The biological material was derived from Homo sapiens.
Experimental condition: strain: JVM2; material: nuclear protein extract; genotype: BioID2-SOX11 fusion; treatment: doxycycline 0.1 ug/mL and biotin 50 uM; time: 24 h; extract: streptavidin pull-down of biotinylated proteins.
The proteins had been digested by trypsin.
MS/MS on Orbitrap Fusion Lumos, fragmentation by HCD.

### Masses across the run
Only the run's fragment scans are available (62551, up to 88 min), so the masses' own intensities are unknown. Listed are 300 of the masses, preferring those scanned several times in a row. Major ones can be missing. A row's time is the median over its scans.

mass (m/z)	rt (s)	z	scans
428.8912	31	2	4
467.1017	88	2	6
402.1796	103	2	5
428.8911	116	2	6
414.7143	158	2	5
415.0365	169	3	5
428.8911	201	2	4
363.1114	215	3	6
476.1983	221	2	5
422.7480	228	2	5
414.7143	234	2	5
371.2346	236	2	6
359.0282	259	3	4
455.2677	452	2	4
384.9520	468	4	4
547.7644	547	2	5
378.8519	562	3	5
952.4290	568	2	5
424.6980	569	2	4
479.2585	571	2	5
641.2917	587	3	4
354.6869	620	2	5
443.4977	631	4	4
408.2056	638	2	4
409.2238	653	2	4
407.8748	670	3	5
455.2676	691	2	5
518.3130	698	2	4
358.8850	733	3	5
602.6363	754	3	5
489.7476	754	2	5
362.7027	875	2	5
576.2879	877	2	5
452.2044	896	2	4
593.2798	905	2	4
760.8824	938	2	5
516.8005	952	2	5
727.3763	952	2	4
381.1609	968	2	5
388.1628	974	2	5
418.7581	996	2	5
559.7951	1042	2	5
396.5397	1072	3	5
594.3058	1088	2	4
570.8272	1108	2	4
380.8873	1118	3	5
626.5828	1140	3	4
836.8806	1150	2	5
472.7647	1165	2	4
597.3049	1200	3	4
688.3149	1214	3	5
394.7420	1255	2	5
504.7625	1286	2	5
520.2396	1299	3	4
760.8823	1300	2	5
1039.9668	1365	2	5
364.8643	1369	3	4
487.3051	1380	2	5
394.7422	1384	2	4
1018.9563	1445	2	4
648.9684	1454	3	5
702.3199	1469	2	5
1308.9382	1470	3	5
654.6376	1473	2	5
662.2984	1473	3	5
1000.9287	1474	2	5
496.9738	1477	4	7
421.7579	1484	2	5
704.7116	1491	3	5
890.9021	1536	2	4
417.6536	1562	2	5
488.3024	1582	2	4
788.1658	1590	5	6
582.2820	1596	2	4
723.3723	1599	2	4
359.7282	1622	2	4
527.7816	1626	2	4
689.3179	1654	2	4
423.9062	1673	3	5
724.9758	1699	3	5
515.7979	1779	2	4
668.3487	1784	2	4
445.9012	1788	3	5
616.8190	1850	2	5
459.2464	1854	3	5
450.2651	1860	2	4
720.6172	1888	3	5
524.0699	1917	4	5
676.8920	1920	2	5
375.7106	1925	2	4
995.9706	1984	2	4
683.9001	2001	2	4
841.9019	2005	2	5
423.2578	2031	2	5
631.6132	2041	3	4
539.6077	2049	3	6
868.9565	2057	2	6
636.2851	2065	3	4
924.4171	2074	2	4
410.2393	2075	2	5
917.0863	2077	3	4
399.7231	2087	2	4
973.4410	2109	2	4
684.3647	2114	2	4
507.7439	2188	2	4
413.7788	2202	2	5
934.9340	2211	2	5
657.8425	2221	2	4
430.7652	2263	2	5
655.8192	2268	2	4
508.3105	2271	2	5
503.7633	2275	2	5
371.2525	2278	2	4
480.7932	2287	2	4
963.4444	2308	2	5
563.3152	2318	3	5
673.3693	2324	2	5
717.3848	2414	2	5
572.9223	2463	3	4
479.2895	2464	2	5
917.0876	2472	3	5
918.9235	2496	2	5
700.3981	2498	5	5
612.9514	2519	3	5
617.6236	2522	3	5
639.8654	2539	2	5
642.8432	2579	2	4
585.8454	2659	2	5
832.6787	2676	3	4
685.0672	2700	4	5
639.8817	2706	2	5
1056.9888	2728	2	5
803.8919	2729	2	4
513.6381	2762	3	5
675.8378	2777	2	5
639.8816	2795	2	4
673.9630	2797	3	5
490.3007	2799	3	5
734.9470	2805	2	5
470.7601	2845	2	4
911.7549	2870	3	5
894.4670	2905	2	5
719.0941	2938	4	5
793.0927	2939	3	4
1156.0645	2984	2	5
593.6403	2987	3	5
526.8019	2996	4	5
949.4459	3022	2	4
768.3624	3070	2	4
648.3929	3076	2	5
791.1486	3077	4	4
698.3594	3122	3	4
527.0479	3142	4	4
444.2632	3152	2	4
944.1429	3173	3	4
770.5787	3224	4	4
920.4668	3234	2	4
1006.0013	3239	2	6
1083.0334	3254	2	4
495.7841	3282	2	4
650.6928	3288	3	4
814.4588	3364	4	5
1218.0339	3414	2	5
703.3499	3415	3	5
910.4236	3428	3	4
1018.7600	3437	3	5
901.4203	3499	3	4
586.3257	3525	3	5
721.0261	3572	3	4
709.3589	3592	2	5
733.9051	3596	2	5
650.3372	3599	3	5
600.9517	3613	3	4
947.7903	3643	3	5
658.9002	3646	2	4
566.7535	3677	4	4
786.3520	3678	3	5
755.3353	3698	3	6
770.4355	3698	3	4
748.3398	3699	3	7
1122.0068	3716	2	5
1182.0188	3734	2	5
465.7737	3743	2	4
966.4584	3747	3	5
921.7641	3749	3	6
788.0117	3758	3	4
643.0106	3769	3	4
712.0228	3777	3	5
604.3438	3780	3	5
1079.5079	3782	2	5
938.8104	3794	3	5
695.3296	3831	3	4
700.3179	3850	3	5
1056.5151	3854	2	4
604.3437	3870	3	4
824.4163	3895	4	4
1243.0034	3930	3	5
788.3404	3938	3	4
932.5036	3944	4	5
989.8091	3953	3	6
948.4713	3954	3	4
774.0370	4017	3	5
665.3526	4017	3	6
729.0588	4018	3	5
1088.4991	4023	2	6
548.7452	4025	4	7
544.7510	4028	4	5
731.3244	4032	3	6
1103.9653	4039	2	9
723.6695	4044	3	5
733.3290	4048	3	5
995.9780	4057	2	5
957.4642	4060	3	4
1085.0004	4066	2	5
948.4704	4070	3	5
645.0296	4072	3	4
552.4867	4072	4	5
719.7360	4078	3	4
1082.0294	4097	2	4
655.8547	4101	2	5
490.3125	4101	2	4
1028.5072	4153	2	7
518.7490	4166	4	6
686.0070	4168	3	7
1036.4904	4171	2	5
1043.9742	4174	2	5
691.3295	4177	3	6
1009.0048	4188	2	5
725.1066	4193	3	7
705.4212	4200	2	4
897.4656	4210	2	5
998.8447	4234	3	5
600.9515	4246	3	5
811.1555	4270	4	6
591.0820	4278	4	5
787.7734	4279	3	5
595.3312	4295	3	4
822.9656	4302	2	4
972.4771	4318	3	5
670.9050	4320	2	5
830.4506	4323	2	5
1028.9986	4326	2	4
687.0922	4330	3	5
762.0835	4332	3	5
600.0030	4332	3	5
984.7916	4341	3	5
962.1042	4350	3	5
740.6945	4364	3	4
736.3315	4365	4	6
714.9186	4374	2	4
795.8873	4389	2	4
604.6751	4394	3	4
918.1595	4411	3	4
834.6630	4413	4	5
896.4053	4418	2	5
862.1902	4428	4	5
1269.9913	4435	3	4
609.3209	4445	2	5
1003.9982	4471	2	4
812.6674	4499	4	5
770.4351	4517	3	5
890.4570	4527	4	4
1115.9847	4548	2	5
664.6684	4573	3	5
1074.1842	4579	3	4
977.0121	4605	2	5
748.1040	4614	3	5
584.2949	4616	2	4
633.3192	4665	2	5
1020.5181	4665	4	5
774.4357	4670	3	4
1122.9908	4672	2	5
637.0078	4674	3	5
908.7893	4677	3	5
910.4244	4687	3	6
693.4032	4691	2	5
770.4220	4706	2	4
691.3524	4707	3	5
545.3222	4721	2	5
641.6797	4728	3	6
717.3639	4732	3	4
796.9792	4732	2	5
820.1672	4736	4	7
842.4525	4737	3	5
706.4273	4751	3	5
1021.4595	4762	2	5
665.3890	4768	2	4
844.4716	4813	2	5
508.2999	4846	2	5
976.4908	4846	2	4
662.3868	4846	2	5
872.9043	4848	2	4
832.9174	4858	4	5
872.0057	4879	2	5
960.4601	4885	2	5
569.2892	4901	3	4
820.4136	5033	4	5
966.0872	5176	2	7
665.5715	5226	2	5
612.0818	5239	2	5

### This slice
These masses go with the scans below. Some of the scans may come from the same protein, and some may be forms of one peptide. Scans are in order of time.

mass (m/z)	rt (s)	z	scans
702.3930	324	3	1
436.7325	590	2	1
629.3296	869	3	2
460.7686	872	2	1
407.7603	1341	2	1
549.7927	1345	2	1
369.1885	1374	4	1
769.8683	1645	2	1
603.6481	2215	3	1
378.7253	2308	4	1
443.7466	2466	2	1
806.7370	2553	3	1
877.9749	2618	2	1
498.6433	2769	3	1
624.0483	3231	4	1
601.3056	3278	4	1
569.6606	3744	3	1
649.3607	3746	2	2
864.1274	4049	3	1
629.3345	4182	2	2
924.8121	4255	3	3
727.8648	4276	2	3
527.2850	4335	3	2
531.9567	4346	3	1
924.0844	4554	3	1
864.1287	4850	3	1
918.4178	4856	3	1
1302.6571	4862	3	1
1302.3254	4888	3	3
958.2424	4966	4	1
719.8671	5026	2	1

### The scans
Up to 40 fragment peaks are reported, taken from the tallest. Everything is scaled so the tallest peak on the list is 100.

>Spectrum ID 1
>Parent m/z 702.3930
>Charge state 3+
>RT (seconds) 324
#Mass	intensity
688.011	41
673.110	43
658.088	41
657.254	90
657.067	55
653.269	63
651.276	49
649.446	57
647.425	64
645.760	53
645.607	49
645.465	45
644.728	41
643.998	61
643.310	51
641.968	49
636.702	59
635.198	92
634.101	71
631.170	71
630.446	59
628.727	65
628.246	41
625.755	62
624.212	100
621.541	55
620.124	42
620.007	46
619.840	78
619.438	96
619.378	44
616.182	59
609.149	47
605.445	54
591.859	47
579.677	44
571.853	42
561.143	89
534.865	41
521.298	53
Peptide call: unidentified

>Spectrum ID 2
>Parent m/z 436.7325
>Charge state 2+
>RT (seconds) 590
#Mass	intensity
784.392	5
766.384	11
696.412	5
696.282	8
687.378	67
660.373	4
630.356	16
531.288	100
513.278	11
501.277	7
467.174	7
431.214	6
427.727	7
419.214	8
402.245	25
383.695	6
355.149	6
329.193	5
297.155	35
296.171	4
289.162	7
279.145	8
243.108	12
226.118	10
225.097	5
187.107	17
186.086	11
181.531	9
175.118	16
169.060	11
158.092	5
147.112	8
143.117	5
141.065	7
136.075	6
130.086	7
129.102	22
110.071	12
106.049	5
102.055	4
Peptide call: ANGVEINR (prob. 99%)
Ions assigned: y1 = 175.118; y2 = 289.162; y3 = 402.245; y4 = 531.288; y5 = 630.356; y6 = 687.378; b2 = 186.086; b3 = 243.108; y4-H2O = 513.278; y7-NH3 = 784.392; b2-NH3 = 169.060; b3-H2O = 225.097; a2 = 158.092; prec-H2O^2 = 427.727; Imm-E = 102.055

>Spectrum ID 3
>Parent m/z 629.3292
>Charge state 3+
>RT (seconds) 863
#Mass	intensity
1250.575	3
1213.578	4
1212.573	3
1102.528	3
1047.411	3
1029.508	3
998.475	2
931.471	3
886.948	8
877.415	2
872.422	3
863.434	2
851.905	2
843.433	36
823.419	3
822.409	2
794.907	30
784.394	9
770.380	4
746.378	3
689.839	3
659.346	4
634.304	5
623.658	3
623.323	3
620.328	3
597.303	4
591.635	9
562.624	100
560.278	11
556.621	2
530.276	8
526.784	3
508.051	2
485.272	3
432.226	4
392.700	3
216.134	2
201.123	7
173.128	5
Peptide call: ISPPIKEEETKGDSVEK (prob. 99%)
Ions assigned: y6 = 634.304; y8^2 = 432.226; y11 = 1250.575; y12^2 = 689.839; y13^2 = 746.378; y14^2 = 794.907; y14^3 = 530.276; y15^2 = 843.433; y15^3 = 562.624; y16^2 = 886.948; y16^3 = 591.635; b2 = 201.123; a2 = 173.128; prec-H2O^3 = 623.323; prec-NH3^3 = 623.658

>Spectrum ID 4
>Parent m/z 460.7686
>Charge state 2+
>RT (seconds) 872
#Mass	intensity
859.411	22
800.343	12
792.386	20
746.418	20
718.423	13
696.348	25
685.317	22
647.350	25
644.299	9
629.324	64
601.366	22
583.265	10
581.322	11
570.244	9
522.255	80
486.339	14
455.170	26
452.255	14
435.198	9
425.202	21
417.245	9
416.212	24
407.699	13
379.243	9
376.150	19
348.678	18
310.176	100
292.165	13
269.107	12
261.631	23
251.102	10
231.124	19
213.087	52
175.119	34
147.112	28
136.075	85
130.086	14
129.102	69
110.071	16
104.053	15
Peptide call: YRDIVVR (prob. 99%)
Ions assigned: y1 = 175.119; y4 = 486.339; y5 = 601.366; b3 = 435.198; b5 = 647.350; b6 = 746.418; a6 = 718.423; prec-NH3^2 = 452.255; Imm-Y = 136.075
Probable co-eluting peptide: LKHMADYPDYK [z=3] - y1 = 147.112; y2 = 310.176; b3 = 379.243; y3 = 425.202; y4 = 522.255; b5 = 581.322; y5 = 685.317; b6 = 696.348; y6 = 800.343; b7 = 859.411

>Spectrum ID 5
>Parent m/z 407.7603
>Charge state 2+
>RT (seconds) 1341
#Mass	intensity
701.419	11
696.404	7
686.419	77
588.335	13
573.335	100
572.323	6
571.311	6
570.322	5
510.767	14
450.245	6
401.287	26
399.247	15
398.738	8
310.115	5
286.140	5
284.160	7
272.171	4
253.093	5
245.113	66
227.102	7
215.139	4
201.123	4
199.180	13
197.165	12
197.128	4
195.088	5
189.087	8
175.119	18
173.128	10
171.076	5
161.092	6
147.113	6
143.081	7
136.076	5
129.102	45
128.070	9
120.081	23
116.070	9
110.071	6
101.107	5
Peptide call: KIGDILR (prob. 95%)
Ions assigned: y1 = 175.119; y3 = 401.287; y5 = 573.335; y6 = 686.419; a1 = 101.107; prec-NH3^2 = 399.247; internal IGD = 286.140

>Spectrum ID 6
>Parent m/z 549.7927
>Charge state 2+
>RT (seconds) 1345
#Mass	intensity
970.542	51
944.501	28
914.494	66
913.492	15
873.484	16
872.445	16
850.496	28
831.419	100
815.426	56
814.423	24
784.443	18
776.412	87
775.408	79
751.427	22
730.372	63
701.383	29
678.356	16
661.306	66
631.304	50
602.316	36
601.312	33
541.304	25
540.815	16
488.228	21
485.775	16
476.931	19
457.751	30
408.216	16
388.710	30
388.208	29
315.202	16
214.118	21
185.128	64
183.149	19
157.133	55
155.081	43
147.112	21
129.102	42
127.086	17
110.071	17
Peptide call: GPLTVEETPR (prob. 90%)
Ions assigned: y5 = 631.304; y6 = 730.372; y7 = 831.419; y8 = 944.501; b2 = 155.081; a2 = 127.086
Probable co-eluting peptide: AIVNVIGM(+15.99)HK [z=2] - y1 = 147.112; b2 = 185.128; y4 = 488.228; y5 = 601.312; y7 = 814.423; y8 = 913.492

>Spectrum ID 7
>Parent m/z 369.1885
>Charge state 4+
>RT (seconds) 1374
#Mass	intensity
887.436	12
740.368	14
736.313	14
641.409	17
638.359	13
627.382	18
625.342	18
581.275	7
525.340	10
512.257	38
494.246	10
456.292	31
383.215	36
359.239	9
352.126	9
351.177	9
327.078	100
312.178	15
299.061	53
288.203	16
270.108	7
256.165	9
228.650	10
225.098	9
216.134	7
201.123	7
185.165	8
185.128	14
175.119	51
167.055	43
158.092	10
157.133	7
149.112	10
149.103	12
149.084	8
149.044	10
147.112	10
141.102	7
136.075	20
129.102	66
Peptide call: ISKEEFDLEAHR (prob. 99%)
Ions assigned: y1 = 175.119; y2 = 312.178; y3 = 383.215; y4 = 512.257; y5 = 625.342; y6 = 740.368; y7 = 887.436; b2 = 201.123; y1-NH3 = 158.092; y4-H2O = 494.246

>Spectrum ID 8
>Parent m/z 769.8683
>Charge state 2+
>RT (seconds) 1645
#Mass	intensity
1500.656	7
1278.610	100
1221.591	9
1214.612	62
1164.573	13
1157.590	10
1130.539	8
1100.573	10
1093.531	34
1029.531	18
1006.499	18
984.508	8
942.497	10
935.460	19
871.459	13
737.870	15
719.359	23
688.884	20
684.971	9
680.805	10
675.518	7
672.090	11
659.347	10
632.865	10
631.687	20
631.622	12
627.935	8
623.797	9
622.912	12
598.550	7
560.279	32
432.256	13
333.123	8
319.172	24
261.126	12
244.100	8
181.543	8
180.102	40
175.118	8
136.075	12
Peptide call: IM(+15.99)GGASANEM(+15.99)LLSGR (prob. 99%)
Ions assigned: y1 = 175.118; y3 = 319.172; y4 = 432.256; y8 = 935.460; y9 = 1006.499; y10 = 1093.531; y11 = 1164.573; y12 = 1221.591; y13 = 1278.610; b2 = 261.126; y8-CH4SO = 871.459; y9-CH4SO = 942.497; y10-CH4SO = 1029.531; y11-CH4SO = 1100.573; y12-CH4SO = 1157.590; y13-CH4SO = 1214.612; prec-CH4SO^2 = 737.870; internal M(+15.99)GGA = 333.123

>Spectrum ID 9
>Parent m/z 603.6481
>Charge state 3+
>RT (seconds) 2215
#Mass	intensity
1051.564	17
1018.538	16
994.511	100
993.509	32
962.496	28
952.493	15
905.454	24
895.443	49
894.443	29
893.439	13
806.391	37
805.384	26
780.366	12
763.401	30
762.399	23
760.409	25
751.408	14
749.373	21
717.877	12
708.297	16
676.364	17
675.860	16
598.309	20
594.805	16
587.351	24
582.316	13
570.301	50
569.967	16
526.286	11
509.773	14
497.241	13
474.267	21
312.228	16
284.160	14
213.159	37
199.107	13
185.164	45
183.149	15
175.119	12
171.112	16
Peptide call: TPLM(+15.99)EAVVNNHLEVAR (prob. 99%)
Ions assigned: y1 = 175.119; y4 = 474.267; y5 = 587.351; y8 = 952.493; y9 = 1051.564; y9^2 = 526.286; y12^2 = 675.860; y13^2 = 749.373; y15^3 = 569.967; b2 = 199.107; a2 = 171.112; prec-CH4SO^3 = 582.316; y12^2+i = 676.364

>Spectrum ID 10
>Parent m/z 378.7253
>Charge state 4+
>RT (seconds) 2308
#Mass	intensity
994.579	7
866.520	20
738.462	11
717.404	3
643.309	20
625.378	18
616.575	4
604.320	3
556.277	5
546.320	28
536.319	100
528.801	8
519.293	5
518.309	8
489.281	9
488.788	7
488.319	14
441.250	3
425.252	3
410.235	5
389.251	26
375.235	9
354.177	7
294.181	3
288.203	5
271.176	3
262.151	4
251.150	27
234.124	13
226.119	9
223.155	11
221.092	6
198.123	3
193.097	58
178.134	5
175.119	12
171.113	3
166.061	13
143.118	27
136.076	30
Peptide call: GLLHPQQLHLLSR (prob. 99%)
Ions assigned: y1 = 175.119; y2 = 262.151; y3 = 375.235; y4 = 488.319; y5 = 625.378; y6 = 738.462; y7 = 866.520; y8 = 994.579; y9^2 = 546.320; y10^3 = 410.235; b2 = 171.113; b5 = 518.309; y7-NH3^2 = 425.252; y8-H2O^2 = 488.788; y8-NH3^2 = 489.281; a2 = 143.118; internal PQQ = 354.177; internal PQQLH = 604.320; internal PQQLHL = 717.404

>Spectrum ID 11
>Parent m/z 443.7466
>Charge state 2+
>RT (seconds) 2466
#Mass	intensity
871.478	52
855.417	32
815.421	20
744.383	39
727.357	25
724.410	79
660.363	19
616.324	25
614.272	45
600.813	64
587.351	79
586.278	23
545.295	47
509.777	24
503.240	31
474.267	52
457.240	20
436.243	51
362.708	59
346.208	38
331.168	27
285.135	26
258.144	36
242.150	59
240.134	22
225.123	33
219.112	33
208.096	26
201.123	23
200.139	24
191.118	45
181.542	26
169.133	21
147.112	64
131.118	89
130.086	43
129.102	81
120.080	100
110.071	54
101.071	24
Peptide call: unassigned
A peptide near this m/z would explain some peaks: LQAFFHIQAQK [z=3] - y1 = 147.112; b2 = 242.150; y3 = 346.208; y4 = 474.267; y5 = 587.351; y6 = 724.410; b6 = 744.383; y7 = 871.478

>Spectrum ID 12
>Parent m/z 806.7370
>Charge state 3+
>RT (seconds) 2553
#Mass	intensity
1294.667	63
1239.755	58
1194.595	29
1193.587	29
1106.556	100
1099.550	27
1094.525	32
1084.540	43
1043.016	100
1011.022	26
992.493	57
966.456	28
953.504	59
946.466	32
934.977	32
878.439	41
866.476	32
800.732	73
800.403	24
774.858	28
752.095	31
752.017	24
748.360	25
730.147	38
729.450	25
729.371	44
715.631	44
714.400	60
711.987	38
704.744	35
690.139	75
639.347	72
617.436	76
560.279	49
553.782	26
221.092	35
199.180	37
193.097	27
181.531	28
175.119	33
Peptide call: GYLTDLNSM(+15.99)IPTHGGDINDIKK (prob. 90%)
Ions assigned: y12 = 1294.667; y16^2 = 878.439; y17^2 = 934.977; y18^2 = 992.493; y19^2 = 1043.016; y20^2 = 1099.550; b2 = 221.092; y19-CH4SO^2 = 1011.022; a2 = 193.097; prec-H2O^3 = 800.732
Probable co-eluting peptide: LIEAEDNM(+15.99)NC(+57.02)QMSNITVTYR [z=3] - y1 = 175.119; y5 = 639.347; y7 = 866.476; y8 = 953.504; y9 = 1084.540

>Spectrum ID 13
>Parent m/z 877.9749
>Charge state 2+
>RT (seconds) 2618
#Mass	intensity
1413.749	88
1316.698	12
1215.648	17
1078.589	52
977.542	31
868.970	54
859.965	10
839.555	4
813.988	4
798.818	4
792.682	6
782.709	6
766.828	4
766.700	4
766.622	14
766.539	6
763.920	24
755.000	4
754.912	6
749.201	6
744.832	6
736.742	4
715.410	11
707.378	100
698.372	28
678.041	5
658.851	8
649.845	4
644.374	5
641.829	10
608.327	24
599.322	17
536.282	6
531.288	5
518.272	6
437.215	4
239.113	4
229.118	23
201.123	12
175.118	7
Peptide call: EVIPTHTVYALNIER (prob. 99%)
Ions assigned: y1 = 175.118; y4 = 531.288; y5 = 644.374; y6 = 715.410; y8 = 977.542; y9 = 1078.589; y10 = 1215.648; y10^2 = 608.327; y11 = 1316.698; y11^2 = 658.851; y12 = 1413.749; y12^2 = 707.378; y13^2 = 763.920; b2 = 229.118; y10-H2O^2 = 599.322; y11-H2O^2 = 649.845; y13-H2O^2 = 754.912; a2 = 201.123; prec-H2O^2 = 868.970; internal TH = 239.113; internal PTHT = 437.215; internal PTHTV = 536.282

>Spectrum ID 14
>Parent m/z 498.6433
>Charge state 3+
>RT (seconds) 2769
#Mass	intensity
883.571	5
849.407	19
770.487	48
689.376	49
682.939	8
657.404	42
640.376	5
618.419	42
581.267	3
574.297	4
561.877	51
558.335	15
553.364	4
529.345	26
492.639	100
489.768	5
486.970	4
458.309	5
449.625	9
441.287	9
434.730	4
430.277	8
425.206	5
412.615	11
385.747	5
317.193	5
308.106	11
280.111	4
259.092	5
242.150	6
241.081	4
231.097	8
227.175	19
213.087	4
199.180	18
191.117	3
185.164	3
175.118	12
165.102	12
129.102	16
Peptide call: EELKLNIRPLLR (prob. 90%)
Ions assigned: y1 = 175.118; y7^2 = 441.287; y9^2 = 561.877; y10^2 = 618.419; y10^3 = 412.615; y11^2 = 682.939; b2 = 259.092; y9-NH3^2 = 553.364; b2-H2O = 241.081; a2 = 231.097; prec-H2O^3 = 492.639

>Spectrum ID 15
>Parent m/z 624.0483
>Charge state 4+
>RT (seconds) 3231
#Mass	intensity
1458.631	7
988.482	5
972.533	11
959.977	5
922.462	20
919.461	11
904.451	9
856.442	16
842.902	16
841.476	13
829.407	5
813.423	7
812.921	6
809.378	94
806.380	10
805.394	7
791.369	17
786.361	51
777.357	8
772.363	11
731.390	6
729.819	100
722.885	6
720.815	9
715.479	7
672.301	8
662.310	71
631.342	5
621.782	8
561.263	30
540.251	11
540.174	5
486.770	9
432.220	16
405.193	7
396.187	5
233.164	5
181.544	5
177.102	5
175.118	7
Peptide call: KRYDQDLC(+57.02)YTDILFTEQER (prob. 99%)
Ions assigned: y1 = 175.118; y3 = 432.220; y4 = 561.263; y5 = 662.310; y6 = 809.378; y6^2 = 405.193; y7 = 922.462; b6 = 806.380; b7 = 919.461; b8^2 = 540.251; b9^2 = 621.782; b10^2 = 672.301; b11 = 1458.631; b11^2 = 729.819; b12^2 = 786.361; b13^2 = 842.902; y6-H2O = 791.369; y6-H2O^2 = 396.187; y7-H2O = 904.451; b11-H2O^2 = 720.815; b12-H2O^2 = 777.357; internal C(+57.02)YTD = 540.174

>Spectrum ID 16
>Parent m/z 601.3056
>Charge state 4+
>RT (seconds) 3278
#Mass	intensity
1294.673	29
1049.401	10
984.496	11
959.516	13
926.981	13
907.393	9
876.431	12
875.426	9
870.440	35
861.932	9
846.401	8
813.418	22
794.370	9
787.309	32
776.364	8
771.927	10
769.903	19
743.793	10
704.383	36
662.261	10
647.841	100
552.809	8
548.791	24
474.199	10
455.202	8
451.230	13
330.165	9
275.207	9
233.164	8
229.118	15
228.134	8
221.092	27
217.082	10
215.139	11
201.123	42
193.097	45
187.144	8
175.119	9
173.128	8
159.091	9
Against scan 12, the neutral mass is about 16.00 Da lighter. Shared peaks include that scan's b2 and y12. Moved by the same mass, divided by the ion's charge: that scan's y16^2 to 870.440, y17^2 to 926.981, y18^2 to 984.496.
Peptide call: GYLTDLNSMIPTHGGDINDIKK (prob. 99%)
Ions assigned: y2 = 275.207; y9 = 959.516; y10^2 = 548.791; y12 = 1294.673; y12^2 = 647.841; y13^2 = 704.383; y14^2 = 769.903; y15^2 = 813.418; y16^2 = 870.440; y17^2 = 926.981; y18^2 = 984.496; b2 = 221.092; y16-NH3^2 = 861.932; b8-H2O = 846.401; a2 = 193.097; internal LT-CO = 187.144; internal DL-CO = 201.123; internal LT = 215.139; internal TD = 217.082; internal LN = 228.134; internal DL = 229.118; internal LTD = 330.165

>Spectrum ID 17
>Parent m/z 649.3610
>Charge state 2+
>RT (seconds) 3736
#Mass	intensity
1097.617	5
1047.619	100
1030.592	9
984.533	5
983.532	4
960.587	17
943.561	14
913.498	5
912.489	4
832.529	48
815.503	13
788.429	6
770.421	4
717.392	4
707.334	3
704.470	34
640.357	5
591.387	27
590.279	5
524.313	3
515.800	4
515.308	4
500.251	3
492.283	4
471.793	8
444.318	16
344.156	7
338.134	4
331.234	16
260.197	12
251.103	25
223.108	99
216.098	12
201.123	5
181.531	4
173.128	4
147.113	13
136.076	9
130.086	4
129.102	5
Peptide call: SYSQQLFLALK (prob. 99%)
Ions assigned: y1 = 147.113; y2 = 260.197; y3 = 331.234; y4 = 444.318; y5 = 591.387; y6 = 704.470; y7 = 832.529; y8 = 960.587; y9 = 1047.619; y9^2 = 524.313; b2 = 251.103; b3 = 338.134; b6 = 707.334; y1-H2O = 129.102; y1-NH3 = 130.086; y7-NH3 = 815.503; y8-NH3 = 943.561; y9-NH3 = 1030.592; y9-H2O^2 = 515.308; y9-NH3^2 = 515.800; a2 = 223.108; prec-H2O^2 = 640.357; internal SQ = 216.098; internal SQQ = 344.156; Imm-Y = 136.076

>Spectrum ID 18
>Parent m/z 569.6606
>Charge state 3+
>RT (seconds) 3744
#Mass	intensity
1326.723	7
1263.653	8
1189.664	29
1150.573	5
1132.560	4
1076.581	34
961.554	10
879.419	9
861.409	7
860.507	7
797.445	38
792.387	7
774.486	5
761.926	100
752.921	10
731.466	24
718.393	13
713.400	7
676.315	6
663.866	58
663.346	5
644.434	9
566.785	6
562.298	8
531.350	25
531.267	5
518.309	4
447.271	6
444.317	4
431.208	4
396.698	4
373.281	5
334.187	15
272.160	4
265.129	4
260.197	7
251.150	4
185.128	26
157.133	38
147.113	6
Peptide call: IAPVHIDTESISALIK (prob. 99%)
Ions assigned: y1 = 147.113; y2 = 260.197; y3 = 373.281; y4 = 444.317; y5 = 531.350; y6 = 644.434; y7 = 731.466; y8 = 860.507; y9 = 961.554; y10 = 1076.581; y11 = 1189.664; y12 = 1326.723; y12^2 = 663.866; y13^2 = 713.400; y14^2 = 761.926; y15^2 = 797.445; b2 = 185.128; b5 = 518.309; b12 = 1263.653; y14-H2O^2 = 752.921; a2 = 157.133; internal HI = 251.150; internal ISA = 272.160; internal PVH = 334.187; internal PVHI = 447.271; internal PVHID = 562.298; internal PVHIDT = 663.346

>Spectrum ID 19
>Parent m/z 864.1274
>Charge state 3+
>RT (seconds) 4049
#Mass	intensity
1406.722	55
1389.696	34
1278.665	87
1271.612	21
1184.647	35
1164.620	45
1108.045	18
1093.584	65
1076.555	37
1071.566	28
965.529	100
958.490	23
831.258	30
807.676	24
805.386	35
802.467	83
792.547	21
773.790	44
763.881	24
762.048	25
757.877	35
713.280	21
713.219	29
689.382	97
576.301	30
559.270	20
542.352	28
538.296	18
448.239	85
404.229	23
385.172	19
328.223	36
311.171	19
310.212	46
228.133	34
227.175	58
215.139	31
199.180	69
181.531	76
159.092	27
Peptide call: IITITGTQDQIQNAQYLLQN(+0.98)SVK (prob. 90%)
Ions assigned: y4 = 448.239; y5 = 576.301; y6 = 689.382; y7 = 802.467; y8 = 965.529; y9 = 1093.584; y10 = 1164.620; y11 = 1278.665; y12 = 1406.722; b2 = 227.175; b3 = 328.223; b5 = 542.352; b10 = 1071.566; b11 = 1184.647; y5-NH3 = 559.270; y9-NH3 = 1076.555; y9-H2O^2 = 538.296; y12-NH3 = 1389.696; b3-H2O = 310.212; a2 = 199.180; internal IT = 215.139

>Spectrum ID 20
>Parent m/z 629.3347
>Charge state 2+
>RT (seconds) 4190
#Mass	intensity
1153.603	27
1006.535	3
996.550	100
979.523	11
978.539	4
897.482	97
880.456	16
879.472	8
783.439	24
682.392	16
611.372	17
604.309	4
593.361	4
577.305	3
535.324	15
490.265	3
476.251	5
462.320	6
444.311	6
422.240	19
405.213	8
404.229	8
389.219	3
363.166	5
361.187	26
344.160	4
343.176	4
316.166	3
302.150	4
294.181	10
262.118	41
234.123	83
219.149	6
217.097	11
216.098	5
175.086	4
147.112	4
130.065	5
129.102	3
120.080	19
Peptide call: NFVNTFIQFK (prob. 99%)
Ions assigned: y1 = 147.112; y2 = 294.181; y3 = 422.240; y4 = 535.324; y5 = 682.392; y6 = 783.439; y7 = 897.482; y8 = 996.550; b2 = 262.118; b3 = 361.187; y1-H2O = 129.102; y3-H2O = 404.229; y3-NH3 = 405.213; y7-H2O = 879.472; y7-NH3 = 880.456; y8-H2O = 978.539; y8-NH3 = 979.523; y8-NH3^2 = 490.265; b3-H2O = 343.176; b3-NH3 = 344.160; a2 = 234.123; internal NT = 216.098; internal NTF = 363.166; internal FIQ = 389.219; internal NTFI = 476.251; Imm-F = 120.080

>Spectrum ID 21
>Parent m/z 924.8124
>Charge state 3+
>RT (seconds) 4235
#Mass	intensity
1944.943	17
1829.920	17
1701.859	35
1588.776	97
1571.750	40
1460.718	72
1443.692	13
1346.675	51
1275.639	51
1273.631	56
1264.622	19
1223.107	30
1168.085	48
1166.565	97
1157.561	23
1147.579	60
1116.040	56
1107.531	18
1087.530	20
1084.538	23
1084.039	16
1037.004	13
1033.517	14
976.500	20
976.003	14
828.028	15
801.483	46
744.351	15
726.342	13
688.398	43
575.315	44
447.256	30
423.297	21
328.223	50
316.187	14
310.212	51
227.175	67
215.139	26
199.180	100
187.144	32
Peptide call: unassigned

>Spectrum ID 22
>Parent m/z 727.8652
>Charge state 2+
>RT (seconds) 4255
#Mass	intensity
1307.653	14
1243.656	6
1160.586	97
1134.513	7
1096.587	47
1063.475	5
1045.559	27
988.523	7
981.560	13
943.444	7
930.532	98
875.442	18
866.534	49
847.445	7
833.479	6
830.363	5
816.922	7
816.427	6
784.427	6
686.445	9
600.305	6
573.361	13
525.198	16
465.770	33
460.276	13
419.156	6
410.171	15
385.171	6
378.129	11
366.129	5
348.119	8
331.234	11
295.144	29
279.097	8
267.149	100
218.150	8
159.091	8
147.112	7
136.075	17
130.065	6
Peptide call: FFDDPM(+15.99)LLELAK (prob. 99%)
Ions assigned: y1 = 147.112; y2 = 218.150; y3 = 331.234; y4 = 460.276; y5 = 573.361; y6 = 686.445; y7 = 833.479; y8 = 930.532; y8^2 = 465.770; y9 = 1045.559; y10 = 1160.586; y11 = 1307.653; b2 = 295.144; b3 = 410.171; b4 = 525.198; y8-CH4SO = 866.534; y9-CH4SO = 981.560; y10-CH4SO = 1096.587; y11-CH4SO = 1243.656; a2 = 267.149; internal FDD = 378.129; internal PM(+15.99)LLE = 600.305

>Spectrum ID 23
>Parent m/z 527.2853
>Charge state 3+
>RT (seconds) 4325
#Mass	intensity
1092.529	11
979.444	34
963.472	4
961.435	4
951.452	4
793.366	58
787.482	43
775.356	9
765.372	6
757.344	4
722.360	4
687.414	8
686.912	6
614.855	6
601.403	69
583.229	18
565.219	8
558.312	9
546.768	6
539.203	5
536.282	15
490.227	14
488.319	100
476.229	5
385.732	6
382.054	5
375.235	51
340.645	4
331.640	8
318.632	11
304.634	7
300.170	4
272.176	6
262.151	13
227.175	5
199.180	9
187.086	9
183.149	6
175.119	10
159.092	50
Peptide call: C(+57.02)PHSTPLWLLLSR (prob. 99%)
Ions assigned: y1 = 175.119; y2 = 262.151; y3 = 375.235; y4 = 488.319; y5 = 601.403; y6 = 787.482; b5 = 583.229; b6^2 = 340.645; b7 = 793.366; b8 = 979.444; b8^2 = 490.227; b9 = 1092.529; b9^2 = 546.768; y6-NH3^2 = 385.732; b5-H2O = 565.219; b6-H2O^2 = 331.640; b7-H2O = 775.356; b8-H2O = 961.435; a7 = 765.372; a8 = 951.452; internal LL-CO = 199.180; internal LL = 227.175; internal LW-CO = 272.176; internal LW = 300.170; Imm-W = 159.092

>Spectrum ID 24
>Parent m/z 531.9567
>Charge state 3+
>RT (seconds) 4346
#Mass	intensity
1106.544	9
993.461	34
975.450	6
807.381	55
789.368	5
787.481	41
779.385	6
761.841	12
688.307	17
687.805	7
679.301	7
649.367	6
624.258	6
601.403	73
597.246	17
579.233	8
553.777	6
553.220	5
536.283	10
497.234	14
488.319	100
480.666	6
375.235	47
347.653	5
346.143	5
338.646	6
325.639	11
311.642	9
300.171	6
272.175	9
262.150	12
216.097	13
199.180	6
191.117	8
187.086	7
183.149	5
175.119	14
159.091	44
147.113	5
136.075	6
Compared with scan 23, the neutral mass is about 14.01 Da heavier. Shared peaks include that scan's y1, y2, y3, y4, y5 and y6. Moved by the same mass, divided by the ion's charge: that scan's b5 to 597.246, b6^2 to 347.653, b7 to 807.381, b8 to 993.461, b8^2 to 497.234.
Peptide call: C(+71.04)PHSTPLWLLLSR (prob. 70%) or something else (prob. 30%)
Ions assigned: y1 = 175.119; y2 = 262.150; y3 = 375.235; y4 = 488.319; y5 = 601.403; y6 = 787.481; b5 = 597.246; b6^2 = 347.653; b7 = 807.381; b8 = 993.461; b8^2 = 497.234; b9 = 1106.544; b9^2 = 553.777; b5-H2O = 579.233; b6-H2O^2 = 338.646; b7-H2O = 789.368; b8-H2O = 975.450; a7 = 779.385; internal LW-CO = 272.175; internal LW = 300.171; Imm-W = 159.091

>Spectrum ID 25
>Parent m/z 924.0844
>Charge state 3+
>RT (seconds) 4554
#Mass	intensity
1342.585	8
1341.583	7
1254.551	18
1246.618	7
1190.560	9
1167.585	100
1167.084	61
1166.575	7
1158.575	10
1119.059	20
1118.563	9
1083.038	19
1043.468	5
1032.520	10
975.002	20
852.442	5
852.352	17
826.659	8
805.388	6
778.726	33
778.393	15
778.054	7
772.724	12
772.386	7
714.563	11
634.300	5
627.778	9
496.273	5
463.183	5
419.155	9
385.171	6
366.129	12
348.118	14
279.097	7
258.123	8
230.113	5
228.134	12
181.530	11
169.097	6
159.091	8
Peptide call: AWFQTPYTTFGQSPDGC(+57.02)STVM(+15.99)FPK selected as M+1 (prob. 60%) or something else (prob. 40%)
Ions assigned: y11 = 1254.551; y11^2 = 627.778; y12 = 1341.583; b2 = 258.123; b5 = 634.300; Imm-W = 159.091; y12+i = 1342.585

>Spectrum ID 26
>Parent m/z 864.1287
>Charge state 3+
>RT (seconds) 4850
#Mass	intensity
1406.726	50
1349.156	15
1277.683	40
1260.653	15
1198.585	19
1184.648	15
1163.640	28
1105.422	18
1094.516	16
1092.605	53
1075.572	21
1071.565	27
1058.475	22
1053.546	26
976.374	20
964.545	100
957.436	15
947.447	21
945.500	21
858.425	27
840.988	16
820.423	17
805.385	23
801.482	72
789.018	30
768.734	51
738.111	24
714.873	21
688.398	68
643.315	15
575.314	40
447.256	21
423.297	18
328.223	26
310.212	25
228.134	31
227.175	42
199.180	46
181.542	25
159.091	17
Same precursor as scan 19, but 13 min later. A modification may sit on another residue here, which would move the fragments between the two sites. Shared peaks include that scan's b2, b3, b10, b11 and y12.
Peptide call: IITITGTQDQIQ(+0.98)NAQYLLQNSVK (prob. 98%)
Ions assigned: y4 = 447.256; y5 = 575.314; y6 = 688.398; y7 = 801.482; y8 = 964.545; y9 = 1092.605; y10 = 1163.640; y11 = 1277.683; y12 = 1406.726; b2 = 227.175; b3 = 328.223; b10 = 1071.565; b11 = 1184.648; y9-NH3 = 1075.572; y11-NH3 = 1260.653; b3-H2O = 310.212; b4-H2O = 423.297; b10-H2O = 1053.546; a2 = 199.180

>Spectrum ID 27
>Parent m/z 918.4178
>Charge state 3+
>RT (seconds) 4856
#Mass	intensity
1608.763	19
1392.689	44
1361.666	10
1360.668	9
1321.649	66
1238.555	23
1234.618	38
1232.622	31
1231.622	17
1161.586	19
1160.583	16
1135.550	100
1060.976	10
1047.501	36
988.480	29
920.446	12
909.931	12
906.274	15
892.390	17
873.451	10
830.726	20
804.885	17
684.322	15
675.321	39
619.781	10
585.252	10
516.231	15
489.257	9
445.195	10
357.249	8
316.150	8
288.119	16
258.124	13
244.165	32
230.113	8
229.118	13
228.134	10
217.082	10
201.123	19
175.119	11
Peptide call: AWFQTPYTTFGQSPDGC(+57.02)STVMFPK (prob. 60%) or something else (prob. 40%)
Ions assigned: y2 = 244.165; y11 = 1238.555; y11^2 = 619.781; b2 = 258.124; b4-NH3 = 516.231

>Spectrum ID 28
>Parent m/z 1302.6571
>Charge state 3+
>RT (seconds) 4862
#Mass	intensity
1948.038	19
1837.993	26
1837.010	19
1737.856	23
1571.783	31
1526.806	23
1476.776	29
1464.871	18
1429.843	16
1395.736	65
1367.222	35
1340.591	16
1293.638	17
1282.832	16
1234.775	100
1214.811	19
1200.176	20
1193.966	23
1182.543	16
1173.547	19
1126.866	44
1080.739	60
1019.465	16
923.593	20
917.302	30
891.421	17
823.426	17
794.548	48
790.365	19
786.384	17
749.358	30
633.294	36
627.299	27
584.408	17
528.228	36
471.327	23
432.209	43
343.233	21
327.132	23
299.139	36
Peptide call: YYPTAEEVYGPEVETIVQEEDTQ(+0.98)PLTEPIIKPVK (prob. 75%) or YYPTAEEVYGPEVETIVQ(+0.98)EEDTQPLTEPIIKPVK (prob. 10%) or something else (prob. 15%)
Same sequence; the site is what is uncertain.
Ions assigned (first sequence): y3 = 343.233; y4 = 471.327; y5 = 584.408; y7 = 794.548; y8 = 923.593; y11 = 1234.775; y13 = 1464.871; y16 = 1837.993; y24^2 = 1367.222; y25^2 = 1395.736; y27^2 = 1526.806; b2 = 327.132; y17-H2O = 1948.038; a2 = 299.139; internal PTAEE = 528.228; internal PTAEEV = 627.299

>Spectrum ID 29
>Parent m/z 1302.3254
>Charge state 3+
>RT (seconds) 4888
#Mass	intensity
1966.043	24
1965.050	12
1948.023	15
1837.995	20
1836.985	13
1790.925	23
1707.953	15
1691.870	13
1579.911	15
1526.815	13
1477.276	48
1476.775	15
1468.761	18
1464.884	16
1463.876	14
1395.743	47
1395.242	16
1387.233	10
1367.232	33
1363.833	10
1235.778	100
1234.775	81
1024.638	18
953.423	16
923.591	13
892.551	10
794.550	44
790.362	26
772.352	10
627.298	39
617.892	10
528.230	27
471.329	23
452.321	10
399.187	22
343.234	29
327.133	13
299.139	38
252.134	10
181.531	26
Peptide call: YYPTAEEVYGPEVETIVQEEDTQPLTEPIIKPVK (prob. 90%)
Ions assigned: y3 = 343.234; y4 = 471.329; y7 = 794.550; y8 = 923.591; y9 = 1024.638; y11 = 1234.775; y11^2 = 617.892; y13 = 1463.876; y15 = 1707.953; y16 = 1836.985; y17 = 1965.050; y25^2 = 1395.242; y26^2 = 1476.775; b2 = 327.133; b8 = 953.423; y17-NH3 = 1948.023; a2 = 299.139; internal PTAE = 399.187; internal PIIK = 452.321; internal PTAEE = 528.230; internal PTAEEV = 627.298; y11+i = 1235.778; y25^2+i = 1395.743; y13+i = 1464.884; y26^2+i = 1477.276; y16+i = 1837.995; y17+i = 1966.043

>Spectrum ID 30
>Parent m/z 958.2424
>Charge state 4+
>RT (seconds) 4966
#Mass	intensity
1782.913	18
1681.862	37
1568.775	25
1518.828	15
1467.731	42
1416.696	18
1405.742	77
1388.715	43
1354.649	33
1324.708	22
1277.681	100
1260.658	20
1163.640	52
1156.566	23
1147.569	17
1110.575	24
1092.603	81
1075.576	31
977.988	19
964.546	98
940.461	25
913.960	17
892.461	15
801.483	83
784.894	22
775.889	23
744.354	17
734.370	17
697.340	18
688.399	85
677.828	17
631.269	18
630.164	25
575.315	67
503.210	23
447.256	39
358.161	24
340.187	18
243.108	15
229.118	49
Against scan 26, this peptide measures about 1239.58 Da heavier. The peaks in common include that scan's y4, y5, y6, y7, y8, y9, y10 and y11.
Peptide call: IDEPLEGSEDRIITITGTQDQIQNAQYLLQNSVK (prob. 99%)
Ions assigned: y4 = 447.256; y5 = 575.315; y6 = 688.399; y7 = 801.483; y8 = 964.546; y9 = 1092.603; y10 = 1163.640; y11 = 1277.681; y12 = 1405.742; y13 = 1518.828; b2 = 229.118; b3 = 358.161; b6 = 697.340; b12 = 1354.649; b12^2 = 677.828; b13 = 1467.731; b13^2 = 734.370; b14 = 1568.775; b14^2 = 784.894; b15 = 1681.862; b16 = 1782.913; b21^2 = 1156.566; y9-NH3 = 1075.576; y11-NH3 = 1260.658; y12-NH3 = 1388.715; b14-H2O^2 = 775.889; b21-H2O^2 = 1147.569; internal QN = 243.108; internal EPL = 340.187

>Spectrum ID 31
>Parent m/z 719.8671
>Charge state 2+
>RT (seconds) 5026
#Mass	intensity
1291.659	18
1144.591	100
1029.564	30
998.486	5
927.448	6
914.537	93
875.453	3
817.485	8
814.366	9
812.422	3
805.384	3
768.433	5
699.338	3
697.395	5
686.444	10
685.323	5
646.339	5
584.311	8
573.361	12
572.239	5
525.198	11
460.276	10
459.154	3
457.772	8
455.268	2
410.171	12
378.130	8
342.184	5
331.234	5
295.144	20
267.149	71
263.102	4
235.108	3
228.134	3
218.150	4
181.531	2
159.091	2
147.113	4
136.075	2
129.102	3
Compared with scan 22, this peptide measures about 16.00 Da lighter. Recurring here: scan 22's b3, b4, y1, y2, y3, y4, y5 and y6. Shifted by that mass, divided by the ion's charge: that scan's y7 to 817.485, y8 to 914.537, y8^2 to 457.772, y9 to 1029.564, y10 to 1144.591.
Peptide call: FFDDPMLLELAK (prob. 99%)
Ions assigned: y1 = 147.113; y2 = 218.150; y3 = 331.234; y4 = 460.276; y5 = 573.361; y6 = 686.444; y7 = 817.485; y8 = 914.537; y8^2 = 457.772; y9 = 1029.564; y10 = 1144.591; y11 = 1291.659; y11^2 = 646.339; b2 = 295.144; b3 = 410.171; b4 = 525.198; y1-H2O = 129.102; a2 = 267.149; internal FD-CO = 235.108; internal FD = 263.102; internal PML = 342.184; internal FDD = 378.130; internal PMLL = 455.268; internal DDPM = 459.154; internal PMLLE = 584.311; internal PMLLEL = 697.395

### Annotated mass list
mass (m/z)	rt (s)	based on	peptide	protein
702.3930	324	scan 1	unassigned	-
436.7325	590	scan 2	ANGVEINR	PRPF6
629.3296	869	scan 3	ISPPIKEEETKGDSVEK	ZC3H14
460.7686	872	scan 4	YRDIVVR	CDYL
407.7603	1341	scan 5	KIGDILR	PRPF6
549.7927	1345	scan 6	GPLTVEETPR	MDC1
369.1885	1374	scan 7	ISKEEFDLEAHR	TADA1
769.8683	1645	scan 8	IM(+15.99)GGASANEM(+15.99)LLSGR	CDYL
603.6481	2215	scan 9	TPLM(+15.99)EAVVNNHLEVAR	EHMT2
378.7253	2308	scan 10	GLLHPQQLHLLSR	ZC3H14
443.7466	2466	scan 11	unassigned	-
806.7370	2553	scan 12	GYLTDLNSM(+15.99)IPTHGGDINDIKK	PRPF6
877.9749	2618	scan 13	EVIPTHTVYALNIER	TADA1
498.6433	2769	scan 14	EELKLNIRPLLR	EFTUD2
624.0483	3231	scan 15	KRYDQDLC(+57.02)YTDILFTEQER	EFTUD2
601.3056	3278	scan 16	GYLTDLNSMIPTHGGDINDIKK	PRPF6
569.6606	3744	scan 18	IAPVHIDTESISALIK	PDS5B
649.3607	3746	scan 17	SYSQQLFLALK	PRP4K
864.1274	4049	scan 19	IITITGTQDQIQNAQYLLQN(+0.98)SVK	HNRNPK
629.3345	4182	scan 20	NFVNTFIQFK	CDYL (or a close relative)
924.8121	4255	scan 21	unassigned	-
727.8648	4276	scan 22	FFDDPM(+15.99)LLELAK	EFTUD2
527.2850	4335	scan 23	C(+57.02)PHSTPLWLLLSR	PRPF6
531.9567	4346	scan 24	C(+71.04)PHSTPLWLLLSR (uncertain)	PRPF6, if the peptide is right
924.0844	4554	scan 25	AWFQTPYTTFGQSPDGC(+57.02)STVM(+15.99)FPK selected as M+1 (uncertain)	CDYL, if the peptide is right
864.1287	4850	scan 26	IITITGTQDQIQ(+0.98)NAQYLLQNSVK	HNRNPK
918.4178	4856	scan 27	AWFQTPYTTFGQSPDGC(+57.02)STVMFPK (uncertain)	CDYL, if the peptide is right
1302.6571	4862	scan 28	YYPTAEEVYGPEVETIVQEEDTQ(+0.98)PLTEPIIKPVK (site uncertain)	EFTUD2
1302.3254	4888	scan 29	YYPTAEEVYGPEVETIVQEEDTQPLTEPIIKPVK	EFTUD2
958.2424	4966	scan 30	IDEPLEGSEDRIITITGTQDQIQNAQYLLQNSVK	HNRNPK
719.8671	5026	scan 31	FFDDPMLLELAK	EFTUD2

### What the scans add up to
- Scans 2, 5, 12, 16 and 23: 4 peptides of Pre-mRNA-processing factor 6 (PRPF6, O94906). These scans cover residues 272-293, 496-503, 739-751 and 925-931 of its 941 residues. Scan 24 may belong here too.
- Scans 3 and 10: 2 peptides of Zinc finger CCCH domain-containing protein 14 (ZC3H14, Q6PJT7). These scans cover residues 408-424 and 559-571 of its 736 residues.
- Scans 4, 8 and 20: 3 peptides of Chromodomain Y-like protein (CDYL, Q9Y232). These scans cover residues 341-347, 429-438 and 493-507 of its 598 residues. 1 of the peptides could also come from a close relative. Scans 25 and 27 may belong here too.
- Scans 7 and 13: 2 peptides of Transcriptional adapter 1 (TADA1, Q96BN2). These scans cover residues 38-49 and 289-303 of its 335 residues.
- Scans 14, 15, 22, 28, 29 and 31: 4 peptides of 116 kDa U5 small nuclear ribonucleoprotein component (EFTUD2, Q15029). These scans cover residues 65-98, 159-177, 406-417 and 952-963 of its 972 residues.
- Scans 19, 26 and 30: 2 peptides of Heterogeneous nuclear ribonucleoprotein K (HNRNPK, P61978). These scans cover residues 423-456 of its 463 residues.